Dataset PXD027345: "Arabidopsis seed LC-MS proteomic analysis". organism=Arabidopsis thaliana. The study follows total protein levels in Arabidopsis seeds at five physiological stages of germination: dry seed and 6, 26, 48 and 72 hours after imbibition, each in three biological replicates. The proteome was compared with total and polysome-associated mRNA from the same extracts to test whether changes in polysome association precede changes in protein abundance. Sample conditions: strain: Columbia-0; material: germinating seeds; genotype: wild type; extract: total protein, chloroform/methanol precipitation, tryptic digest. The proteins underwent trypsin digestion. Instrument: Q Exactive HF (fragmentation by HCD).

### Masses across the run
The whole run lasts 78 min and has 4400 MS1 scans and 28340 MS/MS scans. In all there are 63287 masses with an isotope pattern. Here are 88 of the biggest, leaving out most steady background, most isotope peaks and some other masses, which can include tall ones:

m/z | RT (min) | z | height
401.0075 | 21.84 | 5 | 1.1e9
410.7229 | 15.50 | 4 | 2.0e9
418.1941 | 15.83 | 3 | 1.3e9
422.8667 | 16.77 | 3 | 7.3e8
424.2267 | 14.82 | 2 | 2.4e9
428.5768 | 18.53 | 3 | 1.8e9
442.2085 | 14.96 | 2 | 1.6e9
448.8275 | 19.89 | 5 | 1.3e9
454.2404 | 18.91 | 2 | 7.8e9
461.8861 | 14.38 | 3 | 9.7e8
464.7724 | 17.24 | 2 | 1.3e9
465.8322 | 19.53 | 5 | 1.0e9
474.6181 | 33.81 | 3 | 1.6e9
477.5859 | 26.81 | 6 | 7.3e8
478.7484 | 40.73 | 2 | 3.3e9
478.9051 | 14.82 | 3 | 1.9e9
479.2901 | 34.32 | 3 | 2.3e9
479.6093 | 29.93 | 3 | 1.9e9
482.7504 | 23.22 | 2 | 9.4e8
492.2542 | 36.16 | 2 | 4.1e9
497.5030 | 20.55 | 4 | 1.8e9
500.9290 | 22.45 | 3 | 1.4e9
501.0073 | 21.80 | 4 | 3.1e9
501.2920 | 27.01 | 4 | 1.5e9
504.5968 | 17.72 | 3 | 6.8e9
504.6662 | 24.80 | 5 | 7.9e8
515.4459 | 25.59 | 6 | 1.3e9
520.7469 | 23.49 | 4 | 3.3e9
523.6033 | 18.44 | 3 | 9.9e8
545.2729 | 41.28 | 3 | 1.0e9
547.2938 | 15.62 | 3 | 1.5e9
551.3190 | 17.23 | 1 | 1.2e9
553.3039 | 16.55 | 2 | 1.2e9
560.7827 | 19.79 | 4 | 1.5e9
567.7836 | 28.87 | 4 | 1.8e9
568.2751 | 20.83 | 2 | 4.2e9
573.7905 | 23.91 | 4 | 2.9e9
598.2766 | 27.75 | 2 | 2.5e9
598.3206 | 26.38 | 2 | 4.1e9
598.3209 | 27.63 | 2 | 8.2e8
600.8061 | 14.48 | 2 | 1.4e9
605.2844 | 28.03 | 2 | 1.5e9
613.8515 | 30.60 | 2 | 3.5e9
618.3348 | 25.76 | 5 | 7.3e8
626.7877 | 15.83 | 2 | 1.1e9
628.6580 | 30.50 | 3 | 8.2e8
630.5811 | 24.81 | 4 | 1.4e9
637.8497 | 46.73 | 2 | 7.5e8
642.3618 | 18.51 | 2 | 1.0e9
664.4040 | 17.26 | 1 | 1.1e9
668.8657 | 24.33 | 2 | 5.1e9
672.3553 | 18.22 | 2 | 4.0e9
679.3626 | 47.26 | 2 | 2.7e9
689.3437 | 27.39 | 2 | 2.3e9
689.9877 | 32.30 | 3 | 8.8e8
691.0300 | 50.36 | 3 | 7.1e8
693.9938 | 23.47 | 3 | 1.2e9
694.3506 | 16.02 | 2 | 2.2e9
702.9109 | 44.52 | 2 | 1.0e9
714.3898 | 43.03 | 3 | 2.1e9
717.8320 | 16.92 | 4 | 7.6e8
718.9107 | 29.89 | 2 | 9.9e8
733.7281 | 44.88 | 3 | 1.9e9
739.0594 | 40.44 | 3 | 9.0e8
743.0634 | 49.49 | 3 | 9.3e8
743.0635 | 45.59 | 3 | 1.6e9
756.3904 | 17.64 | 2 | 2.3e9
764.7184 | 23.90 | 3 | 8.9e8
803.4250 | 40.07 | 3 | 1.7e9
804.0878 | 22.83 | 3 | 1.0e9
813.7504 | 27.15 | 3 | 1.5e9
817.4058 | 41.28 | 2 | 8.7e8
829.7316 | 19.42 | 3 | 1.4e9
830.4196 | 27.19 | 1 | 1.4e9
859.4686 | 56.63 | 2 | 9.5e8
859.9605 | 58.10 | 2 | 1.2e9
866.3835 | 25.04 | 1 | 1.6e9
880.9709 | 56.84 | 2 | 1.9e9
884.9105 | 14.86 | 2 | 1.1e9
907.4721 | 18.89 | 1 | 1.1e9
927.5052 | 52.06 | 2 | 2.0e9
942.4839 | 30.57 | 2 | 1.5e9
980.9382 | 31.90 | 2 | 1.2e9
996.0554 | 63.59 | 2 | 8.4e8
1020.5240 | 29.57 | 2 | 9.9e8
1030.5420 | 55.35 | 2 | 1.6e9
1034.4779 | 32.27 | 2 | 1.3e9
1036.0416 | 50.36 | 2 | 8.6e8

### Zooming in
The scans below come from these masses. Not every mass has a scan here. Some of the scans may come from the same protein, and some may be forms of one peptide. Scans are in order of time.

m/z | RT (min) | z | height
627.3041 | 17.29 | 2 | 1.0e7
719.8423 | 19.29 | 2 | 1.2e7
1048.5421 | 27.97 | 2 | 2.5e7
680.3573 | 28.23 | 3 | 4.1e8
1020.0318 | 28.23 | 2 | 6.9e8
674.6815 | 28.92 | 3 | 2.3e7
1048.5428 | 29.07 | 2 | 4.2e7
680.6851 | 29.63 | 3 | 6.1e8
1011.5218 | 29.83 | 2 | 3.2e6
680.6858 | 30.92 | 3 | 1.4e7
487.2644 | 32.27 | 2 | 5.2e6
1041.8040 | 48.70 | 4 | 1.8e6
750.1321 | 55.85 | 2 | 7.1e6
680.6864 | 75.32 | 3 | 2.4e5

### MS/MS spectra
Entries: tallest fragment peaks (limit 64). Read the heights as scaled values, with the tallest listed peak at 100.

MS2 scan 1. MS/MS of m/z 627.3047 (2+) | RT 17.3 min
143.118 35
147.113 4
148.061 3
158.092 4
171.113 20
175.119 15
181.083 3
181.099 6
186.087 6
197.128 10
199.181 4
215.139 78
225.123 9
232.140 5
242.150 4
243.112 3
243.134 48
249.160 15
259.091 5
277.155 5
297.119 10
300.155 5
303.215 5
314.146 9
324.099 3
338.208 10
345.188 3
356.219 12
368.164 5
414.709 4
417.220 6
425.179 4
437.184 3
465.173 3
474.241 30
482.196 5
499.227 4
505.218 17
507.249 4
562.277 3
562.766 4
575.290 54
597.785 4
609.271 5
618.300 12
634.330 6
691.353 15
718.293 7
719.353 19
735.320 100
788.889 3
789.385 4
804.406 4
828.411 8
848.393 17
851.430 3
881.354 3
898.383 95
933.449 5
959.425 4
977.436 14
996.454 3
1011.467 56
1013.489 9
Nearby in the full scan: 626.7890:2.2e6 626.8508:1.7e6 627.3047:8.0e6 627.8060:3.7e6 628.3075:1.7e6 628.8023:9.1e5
Matches:
1. EILYC(+57.02)TGGQGR (confidence 99%)
Fragment annotation:
735.320  y7
898.383  y8
215.139  a2
1011.467  y9
575.290  y6
243.134  b2
474.241  y5
175.119  y1
249.160  int(LY-CO)
356.219  b3
618.300  parent-H2O(2+)
338.208  b3-H2O
225.123  b2-H2O
718.293  y7-NH3
417.220  y4
186.087  int(GQ)
232.140  y2
277.155  int(LY)
368.164  y7(2+)
158.092  y1-NH3
324.099  int(YC(+57.02))
881.354  y8-NH3
437.184  int(LYC(+57.02))

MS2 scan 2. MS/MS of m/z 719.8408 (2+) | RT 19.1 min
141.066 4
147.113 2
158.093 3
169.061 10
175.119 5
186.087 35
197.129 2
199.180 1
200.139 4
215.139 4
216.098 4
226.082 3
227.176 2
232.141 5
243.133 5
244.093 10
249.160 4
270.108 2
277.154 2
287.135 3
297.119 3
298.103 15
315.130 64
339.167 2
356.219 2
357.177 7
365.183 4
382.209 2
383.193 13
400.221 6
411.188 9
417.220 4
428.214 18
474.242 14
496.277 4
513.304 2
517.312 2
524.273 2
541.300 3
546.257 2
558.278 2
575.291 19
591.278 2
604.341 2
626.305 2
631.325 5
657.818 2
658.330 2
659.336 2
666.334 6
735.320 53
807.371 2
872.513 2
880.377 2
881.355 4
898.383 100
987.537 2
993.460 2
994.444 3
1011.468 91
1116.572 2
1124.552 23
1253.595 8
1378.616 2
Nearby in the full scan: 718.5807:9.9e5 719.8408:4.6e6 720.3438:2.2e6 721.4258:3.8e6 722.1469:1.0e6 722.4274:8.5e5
Relative to scan 1, the neutral mass is about 185.07 Da heavier. Shared peaks include scan 1's y1, y2, y4, y5, y6, y7, y8 and y9. Shifted by that mass: that scan's b2 to 428.214 (b4 here), b3 to 541.300 (b5 here).
Matches:
1. ANEILYC(+57.02)TGGQGR (confidence 99%)
Fragment annotation:
898.383  y8
1011.468  y9
315.130  b3
735.320  y7
186.087  b2
1124.552  y10
575.291  y6
428.214  b4
298.103  b3-NH3
474.242  y5
169.061  b2-NH3
244.093  int(NE)
411.188  b4-NH3
1253.595  y11
357.177  int(NEI)
400.221  a4
243.133  int(EI)
175.119  y1
232.141  y2
216.098  int(TGG)
215.139  int(EI-CO)
417.220  y4
249.160  int(LY-CO)
881.355  y8-NH3
158.093  a2
287.135  a3
994.444  y9-NH3
297.119  b3-H2O
226.082  int(NE-H2O)
541.300  b5
513.304  a5
339.167  int(NEI-H2O)
356.219  int(EIL)
880.377  y8-H2O
524.273  b5-NH3
993.460  y9-H2O
227.176  int(IL)
277.154  int(LY)
199.180  int(IL-CO)

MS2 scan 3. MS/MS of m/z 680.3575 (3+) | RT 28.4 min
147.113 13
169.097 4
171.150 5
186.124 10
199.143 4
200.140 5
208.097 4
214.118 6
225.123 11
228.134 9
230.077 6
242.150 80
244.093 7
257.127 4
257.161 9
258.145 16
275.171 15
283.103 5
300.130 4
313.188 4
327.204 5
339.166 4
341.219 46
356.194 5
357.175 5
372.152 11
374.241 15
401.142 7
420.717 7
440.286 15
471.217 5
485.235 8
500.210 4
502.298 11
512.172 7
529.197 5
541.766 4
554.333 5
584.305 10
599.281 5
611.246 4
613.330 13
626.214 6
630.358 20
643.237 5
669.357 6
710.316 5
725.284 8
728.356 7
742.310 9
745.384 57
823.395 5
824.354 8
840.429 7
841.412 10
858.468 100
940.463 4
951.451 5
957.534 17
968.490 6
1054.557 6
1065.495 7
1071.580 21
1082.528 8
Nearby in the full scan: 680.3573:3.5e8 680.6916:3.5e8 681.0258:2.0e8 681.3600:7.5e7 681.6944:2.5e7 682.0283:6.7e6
Matches:
1. IQVVNDNGQNVLDQQVQK (confidence 99%)
Fragment annotation:
858.468  y7
242.150  b2
745.384  y6
341.219  b3
1071.580  y9
630.358  y5
957.534  y8
258.145  y2-NH3
440.286  b4
275.171  y2
374.241  y3
613.330  y5-NH3
147.113  y1
225.123  b2-NH3
372.152  int(DQQ)
502.298  y4
841.412  y15-NH3(2+)
186.124  int(VN-CO)
257.161  y2-H2O
228.134  int(QV)
1082.528  b10
485.235  int(LDQQ)
728.356  y6-NH3
244.093  int(DQ)
1065.495  b10-NH3
401.142  int(NDNG)
840.429  b8
1054.557  y9-NH3
230.077  int(ND)
669.357  b6
214.118  int(VN)
471.217  int(DQQV)
357.175  int(LDQ)
554.333  b5
951.451  b9-NH3
356.194  int(QQV)
327.204  int(QVV)
823.395  b8-NH3
171.150  int(VV-CO)
200.140  int(QV-CO)
300.130  int(NGQ)
257.127  int(QQ)
199.143  int(VV)
313.188  int(VVN)

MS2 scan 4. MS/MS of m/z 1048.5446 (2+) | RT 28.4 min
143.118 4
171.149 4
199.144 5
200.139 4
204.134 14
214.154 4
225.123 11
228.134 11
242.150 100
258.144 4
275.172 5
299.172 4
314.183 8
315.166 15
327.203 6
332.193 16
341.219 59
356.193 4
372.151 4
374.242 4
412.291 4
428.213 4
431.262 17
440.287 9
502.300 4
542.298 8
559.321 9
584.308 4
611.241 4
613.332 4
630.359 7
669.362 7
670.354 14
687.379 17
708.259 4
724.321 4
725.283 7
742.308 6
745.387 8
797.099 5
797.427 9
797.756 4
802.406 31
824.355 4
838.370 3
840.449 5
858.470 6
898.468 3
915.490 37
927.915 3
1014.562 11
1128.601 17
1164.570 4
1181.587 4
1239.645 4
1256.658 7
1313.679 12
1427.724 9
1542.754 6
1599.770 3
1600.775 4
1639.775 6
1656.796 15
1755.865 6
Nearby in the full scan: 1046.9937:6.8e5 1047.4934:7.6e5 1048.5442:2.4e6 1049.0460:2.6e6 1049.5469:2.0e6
Relative to scan 3, the neutral mass is about 57.02 Da heavier. Shared peaks include scan 3's b2, b3, b4 and b6. Moved by the same mass: scan 3's y1 to 204.134, y2 to 332.193, y3 to 431.262, y4 to 559.321, y5 to 687.379.
Matches:
1. IQVVNDNGQNVLDQQVQK(+57.02) (confidence 75%)
Fragment annotation:
242.150  b2
341.219  b3
915.490  y7
802.406  y6
1128.601  y9
431.262  y3
687.379  y5
332.193  y2
1656.796  y14
315.166  y2-NH3
670.354  y5-NH3
204.134  y1
1313.679  y11
1014.562  y8
228.134  int(QV)
225.123  b2-NH3
559.321  y4
1427.724  y12
440.287  b4
314.183  y2-H2O
542.298  y4-NH3
1256.658  y10
669.362  b6
1542.754  y13
1639.775  y14-NH3
1755.865  y15
327.203  int(QVV)
199.144  int(VV)
372.151  int(DQQ)
200.139  int(QV-CO)
1239.645  y10-NH3
1164.570  b11-NH3
171.149  int(VV-CO)
412.291  a4
356.193  int(QQV)
1181.587  b11
214.154  a2
428.213  int(VVND)
898.468  y7-NH3

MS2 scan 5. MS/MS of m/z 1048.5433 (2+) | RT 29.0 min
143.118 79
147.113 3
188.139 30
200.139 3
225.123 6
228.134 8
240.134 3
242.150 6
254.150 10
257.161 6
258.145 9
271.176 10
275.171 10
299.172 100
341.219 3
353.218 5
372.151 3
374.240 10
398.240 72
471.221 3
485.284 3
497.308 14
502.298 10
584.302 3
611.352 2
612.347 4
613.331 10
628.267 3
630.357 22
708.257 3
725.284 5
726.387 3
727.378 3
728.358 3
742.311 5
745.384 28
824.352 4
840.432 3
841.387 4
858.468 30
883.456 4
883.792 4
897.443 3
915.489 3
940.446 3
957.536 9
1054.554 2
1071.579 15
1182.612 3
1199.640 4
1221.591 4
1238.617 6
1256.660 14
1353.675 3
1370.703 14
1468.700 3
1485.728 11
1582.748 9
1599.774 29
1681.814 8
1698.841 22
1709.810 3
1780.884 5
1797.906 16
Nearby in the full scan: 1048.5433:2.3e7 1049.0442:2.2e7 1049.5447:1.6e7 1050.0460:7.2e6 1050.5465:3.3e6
Relative to scan 3, this peptide measures about 57.02 Da heavier. Shared peaks include scan 3's y2, y3, y4, y5, y6, y7, y8 and y9. Moved by the same mass: that scan's b2 to 299.172, b3 to 398.240, b4 to 497.308, b5 to 611.352, b8 to 897.443.
Matches:
1. (+57.02)-IQVVNDNGQNVLDQQVQK (confidence 60%)
Fragment annotation:
299.172  b2
143.118  a1
398.240  b3
858.468  y7
1599.774  y14
745.384  y6
1698.841  y15
630.357  y5
1797.906  y16
1071.579  y9
497.308  b4
1256.660  y11
1370.703  y12
1485.728  y13
374.240  y3
502.298  y4
271.176  a2
613.331  y5-NH3
275.171  y2
1582.748  y14-NH3
957.536  y8
258.145  y2-NH3
1681.814  y15-NH3
228.134  int(QV)
257.161  y2-H2O
1238.617  b11
1780.884  y16-NH3
1221.591  b11-NH3
1199.640  y10
147.113  y1
200.139  int(QV-CO)
897.443  b8
372.151  int(DQQ)
727.378  y6-H2O
1468.700  y13-NH3
471.221  int(DQQV)
728.358  y6-NH3
1353.675  y12-NH3
1182.612  y10-NH3
1054.554  y9-NH3
611.352  b5

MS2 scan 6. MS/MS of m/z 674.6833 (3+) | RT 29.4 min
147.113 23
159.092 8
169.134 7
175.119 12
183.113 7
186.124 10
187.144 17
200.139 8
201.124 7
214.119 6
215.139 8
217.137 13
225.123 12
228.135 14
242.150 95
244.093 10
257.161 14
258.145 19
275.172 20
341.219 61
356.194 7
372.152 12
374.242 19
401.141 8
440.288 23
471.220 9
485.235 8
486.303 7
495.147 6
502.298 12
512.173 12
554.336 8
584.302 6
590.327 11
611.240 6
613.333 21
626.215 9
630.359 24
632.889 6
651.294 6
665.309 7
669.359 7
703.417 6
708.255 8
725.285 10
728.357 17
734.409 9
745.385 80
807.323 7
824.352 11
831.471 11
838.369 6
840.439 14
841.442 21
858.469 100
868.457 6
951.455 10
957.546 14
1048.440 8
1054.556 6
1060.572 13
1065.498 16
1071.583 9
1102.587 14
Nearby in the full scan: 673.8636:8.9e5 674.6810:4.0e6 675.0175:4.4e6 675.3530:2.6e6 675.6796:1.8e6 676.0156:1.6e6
Matches:
1. IQVVNDN(-17.03)GQNVLDQQVQK (confidence 45%)
2. IQVVNDNGQ(-17.03)NVLDQQVQK (confidence 20%)
Localization is not certain.
Fragment annotation (best match):
858.469  y7
242.150  b2
745.385  y6
341.219  b3
630.359  y5
147.113  y1
440.288  b4
841.442  y7-NH3
613.333  y5-NH3
275.172  y2
374.242  y3
258.145  y2-NH3
728.357  y6-NH3
1065.498  b10
957.546  y8
228.135  int(QV)
257.161  y2-H2O
225.123  b2-NH3
372.152  int(DQQ)
502.298  y4
951.455  b9
244.093  int(DQ)
186.124  int(VN-CO)
471.220  int(DQQV)
1071.583  y9
200.139  int(QV-CO)
485.235  int(LDQQ)
554.336  b5
356.194  int(QQV)
669.359  b6
214.119  int(VN)
1054.556  y9-NH3

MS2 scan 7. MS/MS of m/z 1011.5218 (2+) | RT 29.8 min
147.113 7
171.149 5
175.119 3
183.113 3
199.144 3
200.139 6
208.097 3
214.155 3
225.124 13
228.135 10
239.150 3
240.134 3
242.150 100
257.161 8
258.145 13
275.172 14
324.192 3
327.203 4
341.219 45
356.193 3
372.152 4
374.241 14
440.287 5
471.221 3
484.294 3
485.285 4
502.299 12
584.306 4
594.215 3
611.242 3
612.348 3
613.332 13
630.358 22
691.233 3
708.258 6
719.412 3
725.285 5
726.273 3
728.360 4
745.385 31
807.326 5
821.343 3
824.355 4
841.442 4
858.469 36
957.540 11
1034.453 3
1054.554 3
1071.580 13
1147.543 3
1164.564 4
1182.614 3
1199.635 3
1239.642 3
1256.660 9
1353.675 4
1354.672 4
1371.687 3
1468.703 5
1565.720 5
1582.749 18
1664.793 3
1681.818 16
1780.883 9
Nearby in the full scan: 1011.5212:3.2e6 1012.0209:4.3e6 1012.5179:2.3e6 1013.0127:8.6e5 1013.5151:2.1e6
Against scan 3, this peptide measures about 17.02 Da lighter. Shared peaks include scan 3's y2, y3, y4, y5, y6, y7, y8 and y9.
Matches:
1. IQVVNDN(-17.03)GQNVLDQQVQK (confidence 70%)
2. IQVVN(-17.03)DNGQNVLDQQVQK (confidence 5%)
Localization is not certain.
Fragment annotation (best match):
242.150  b2
341.219  b3
858.469  y7
745.385  y6
630.358  y5
1582.749  y14
1681.818  y15
275.172  y2
374.241  y3
613.332  y5-NH3
258.145  y2-NH3
225.124  b2-NH3
1071.580  y9
502.299  y4
957.540  y8
228.135  int(QV)
1256.660  y11
1780.883  y16
257.161  y2-H2O
147.113  y1
200.139  int(QV-CO)
440.287  b4
1565.720  y14-NH3
1468.703  y13
171.149  int(VV-CO)
841.442  y7-NH3
372.152  int(DQQ)
327.203  int(QVV)
728.360  y6-NH3
1354.672  y12 M+1
1164.564  b11
1353.675  y12
1147.543  b11-NH3
214.155  a2
1664.793  y15-NH3
1054.554  y9-NH3
199.144  int(VV)
1182.614  y10-NH3
471.221  int(DQQV)
1239.642  y11-NH3
1199.635  y10
324.192  b3-NH3
356.193  int(QQV)

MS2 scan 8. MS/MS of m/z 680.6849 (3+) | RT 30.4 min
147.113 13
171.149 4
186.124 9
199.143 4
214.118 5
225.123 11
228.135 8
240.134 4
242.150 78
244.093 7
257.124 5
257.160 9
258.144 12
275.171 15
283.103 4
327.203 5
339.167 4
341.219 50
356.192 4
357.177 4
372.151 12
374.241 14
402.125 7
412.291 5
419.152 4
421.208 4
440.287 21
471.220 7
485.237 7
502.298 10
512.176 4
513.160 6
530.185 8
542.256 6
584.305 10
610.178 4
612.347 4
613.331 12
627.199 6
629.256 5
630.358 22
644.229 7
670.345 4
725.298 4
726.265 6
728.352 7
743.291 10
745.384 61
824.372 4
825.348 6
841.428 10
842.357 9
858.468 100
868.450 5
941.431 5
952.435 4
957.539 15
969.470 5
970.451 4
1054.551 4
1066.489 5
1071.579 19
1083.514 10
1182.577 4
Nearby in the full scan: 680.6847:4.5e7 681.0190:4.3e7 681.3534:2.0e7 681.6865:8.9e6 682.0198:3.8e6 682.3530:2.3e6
Compared with scan 3, this peptide measures about 0.98 Da heavier. Recurring here: scan 3's y2, y3, y4, y5, y6, y7, y8 and y9. Shifted by that mass: scan 3's b6 to 670.345, b10 to 1083.514.
Matches:
1. IQVVN(+0.98)DNGQNVLDQQVQK (confidence 60%)
2. IQVVNDN(+0.98)GQNVLDQQVQK (confidence 30%)
Localization is not certain.
Fragment annotation (best match):
858.468  y7
242.150  b2
745.384  y6
341.219  b3
630.358  y5
440.287  b4
1071.579  y9
957.539  y8
275.171  y2
374.241  y3
147.113  y1
258.144  y2-NH3
613.331  y5-NH3
372.151  int(DQQ)
225.123  b2-NH3
502.298  y4
1083.514  b10
257.160  y2-H2O
186.124  int(NV-CO)
228.135  int(QV)
471.220  int(DQQV)
728.352  y6-NH3
244.093  int(DQ)
402.125  int(N(+0.98)DNG)
485.237  int(LDQQ)
969.470  b9
412.291  a4
1066.489  b10-NH3
327.203  int(QVV)
214.118  int(NV)
257.124  int(QQ)
1054.551  y9-NH3
357.177  int(LDQ)
824.372  b8-NH3
670.345  b6
171.149  int(VV-CO)
356.192  int(QQV)
199.143  int(VV)
952.435  b9-NH3
1182.577  b11

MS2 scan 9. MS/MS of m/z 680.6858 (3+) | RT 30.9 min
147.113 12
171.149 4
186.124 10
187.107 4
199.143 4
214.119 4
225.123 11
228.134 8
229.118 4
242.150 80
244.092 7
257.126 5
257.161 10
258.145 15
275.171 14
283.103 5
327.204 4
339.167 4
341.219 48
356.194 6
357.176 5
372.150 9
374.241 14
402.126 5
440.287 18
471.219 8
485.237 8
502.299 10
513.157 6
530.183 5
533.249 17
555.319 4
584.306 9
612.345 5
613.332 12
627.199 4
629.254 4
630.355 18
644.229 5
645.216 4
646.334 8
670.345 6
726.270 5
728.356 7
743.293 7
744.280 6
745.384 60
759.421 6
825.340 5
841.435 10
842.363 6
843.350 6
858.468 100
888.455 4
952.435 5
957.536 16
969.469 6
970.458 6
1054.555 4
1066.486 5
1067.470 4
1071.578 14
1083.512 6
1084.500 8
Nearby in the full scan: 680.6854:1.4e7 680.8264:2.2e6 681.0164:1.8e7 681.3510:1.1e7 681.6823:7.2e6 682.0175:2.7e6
Relative to scan 3, the neutral mass is about 0.98 Da heavier. Recurring here: that scan's y2, y3, y4, y5, y6, y7, y8 and y9. Moved by the same mass: that scan's b5 to 555.319, b6 to 670.345, b10 to 1083.512.
Matches:
1. IQVVN(+0.98)DNGQNVLDQQVQK (confidence 65%)
2. IQVVNDN(+0.98)GQNVLDQQVQK (confidence 35%)
Localization is not certain.
Fragment annotation (best match):
858.468  y7
242.150  b2
745.384  y6
341.219  b3
630.355  y5
440.287  b4
957.536  y8
258.145  y2-NH3
374.241  y3
275.171  y2
1071.578  y9
613.332  y5-NH3
147.113  y1
225.123  b2-NH3
186.124  int(NV-CO)
257.161  y2-H2O
502.299  y4
841.435  y7-NH3
372.150  int(DQQ)
228.134  int(QV)
471.219  int(DQQV)
485.237  int(LDQQ)
244.092  int(DQ)
728.356  y6-NH3
969.469  b9
670.345  b6
1083.512  b10
356.194  int(QQV)
402.126  int(N(+0.98)DNG)
952.435  b9-NH3
357.176  int(LDQ)
1066.486  b10-NH3
257.126  int(QQ)
327.204  int(QVV)
199.143  int(VV)
214.119  int(NV)
1054.555  y9-NH3
229.118  int(LD)
171.149  int(VV-CO)
555.319  b5

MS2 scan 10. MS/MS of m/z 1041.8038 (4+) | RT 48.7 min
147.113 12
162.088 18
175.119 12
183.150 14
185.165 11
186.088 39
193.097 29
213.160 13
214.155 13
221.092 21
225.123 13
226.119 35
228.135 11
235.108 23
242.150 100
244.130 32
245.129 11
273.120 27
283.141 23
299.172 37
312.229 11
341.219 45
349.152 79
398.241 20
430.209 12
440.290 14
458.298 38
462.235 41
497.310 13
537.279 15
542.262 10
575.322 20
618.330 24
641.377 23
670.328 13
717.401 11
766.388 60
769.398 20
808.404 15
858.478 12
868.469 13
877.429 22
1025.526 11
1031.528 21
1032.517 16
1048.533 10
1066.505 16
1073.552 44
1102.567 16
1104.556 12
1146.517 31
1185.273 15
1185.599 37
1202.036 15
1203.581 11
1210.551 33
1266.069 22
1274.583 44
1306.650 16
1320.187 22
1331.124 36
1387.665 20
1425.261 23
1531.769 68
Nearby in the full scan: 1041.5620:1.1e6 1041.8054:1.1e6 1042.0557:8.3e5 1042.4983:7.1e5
Matches:
1. IQVVNDN(+0.98)GQNVLDQQVQKGQLVVIPQGFAYVVQSHGNK selected as M+2 (confidence 50%)
2. IQVVNDNGQNVLDQQVQKGQLVVIPQGFAYVVQSHGNK selected as M+3 (confidence 10%)
3. IQVVNDNGQN(+0.98)VLDQQVQKGQLVVIPQGFAYVVQSHGNK selected as M+2 (confidence 10%)
4. IQVVN(+0.98)DNGQNVLDQQVQKGQLVVIPQGFAYVVQSHGNK selected as M+2 (confidence 5%)
Deamidation and a 13C precursor both add about 1 Da.
Fragment annotation (best match):
242.150  b2
1531.769  y14
766.388  y14(2+)
341.219  b3
299.172  int(GQL)
244.130  y2-NH3
283.141  int(PQG)
1425.261  y26-H2O(2+)
1031.528  y9
398.241  int(GQLV)
769.398  y7
1102.567  y10
1306.650  y12
440.290  b4
214.155  a2
225.123  b2-NH3
670.328  y6
868.469  y8
430.209  int(PQGF)
147.113  y1
312.229  int(LVV)

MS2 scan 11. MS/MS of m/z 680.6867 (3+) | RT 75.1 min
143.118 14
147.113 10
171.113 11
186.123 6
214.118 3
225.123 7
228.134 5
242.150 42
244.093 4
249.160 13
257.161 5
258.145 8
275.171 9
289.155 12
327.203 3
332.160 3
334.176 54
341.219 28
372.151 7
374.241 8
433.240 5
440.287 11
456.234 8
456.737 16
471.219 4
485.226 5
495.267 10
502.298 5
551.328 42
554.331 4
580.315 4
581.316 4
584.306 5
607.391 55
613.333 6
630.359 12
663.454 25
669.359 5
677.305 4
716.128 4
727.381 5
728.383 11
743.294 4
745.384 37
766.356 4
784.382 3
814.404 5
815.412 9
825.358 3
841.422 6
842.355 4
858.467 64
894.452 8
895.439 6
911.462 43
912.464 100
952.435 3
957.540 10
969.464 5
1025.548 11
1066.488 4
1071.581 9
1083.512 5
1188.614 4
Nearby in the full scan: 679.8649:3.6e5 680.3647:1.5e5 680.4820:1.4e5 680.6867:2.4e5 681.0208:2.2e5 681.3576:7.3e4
Compared with scan 3, this peptide measures about 0.99 Da heavier. Shared peaks include that scan's y2, y3, y4, y5, y6, y7, y8 and y9. Shifted by that mass: scan 3's b10 to 1083.512.
Matches:
1. IQVVNDN(+0.98)GQNVLDQQVQK (confidence 98%)
Fragment annotation:
858.467  y7
242.150  b2
745.384  y6
341.219  b3
630.359  y5
440.287  b4
957.540  y8
147.113  y1
1071.581  y9
275.171  y2
374.241  y3
258.145  y2-NH3
372.151  int(DQQ)
225.123  b2-NH3
613.333  y5-NH3
1083.512  b10
669.359  b6
727.381  y6-H2O
257.161  y2-H2O
502.298  y4
969.464  b9
1066.488  b10-NH3
554.331  b5
471.219  int(DQQV)
327.203  int(QVV)
952.435  b9-NH3
784.382  b7

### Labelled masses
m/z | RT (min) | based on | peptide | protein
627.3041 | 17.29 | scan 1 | EILYC(+57.02)TGGQGR | CRC
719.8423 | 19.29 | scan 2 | ANEILYC(+57.02)TGGQGR | CRC
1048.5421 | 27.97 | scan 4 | IQVVNDNGQNVLDQQVQK(+57.02) (uncertain) | CRC, if the peptide is right
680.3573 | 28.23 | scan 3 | IQVVNDNGQNVLDQQVQK | CRC
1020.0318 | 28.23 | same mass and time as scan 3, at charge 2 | IQVVNDNGQNVLDQQVQK | CRC
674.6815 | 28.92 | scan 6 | IQVVNDN(-17.03)GQNVLDQQVQK (only a guess) | CRC, if the peptide is right
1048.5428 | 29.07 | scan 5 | (+57.02)-IQVVNDNGQNVLDQQVQK (uncertain) | CRC, if the peptide is right
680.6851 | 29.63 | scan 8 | IQVVN(+0.98)DNGQNVLDQQVQK (site uncertain) | CRC
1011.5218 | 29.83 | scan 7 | IQVVNDN(-17.03)GQNVLDQQVQK (uncertain) | CRC, if the peptide is right
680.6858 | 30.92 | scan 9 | IQVVN(+0.98)DNGQNVLDQQVQK (site uncertain) | CRC
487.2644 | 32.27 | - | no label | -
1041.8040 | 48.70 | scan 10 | IQVVNDN(+0.98)GQNVLDQQVQKGQLVVIPQGFAYVVQSHGNK selected as M+2 (only a guess) | CRC, if the peptide is right
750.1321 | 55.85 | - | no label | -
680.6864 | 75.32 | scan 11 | IQVVNDN(+0.98)GQNVLDQQVQK | CRC

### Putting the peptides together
- Scans 1, 2, 3, 8, 9 and 11: 3 peptides of 12S seed storage protein CRC (CRC, Q96318). These scans cover residues 401-431 of its 524 residues. Scans 4, 5, 6, 7 and 10 may belong here too.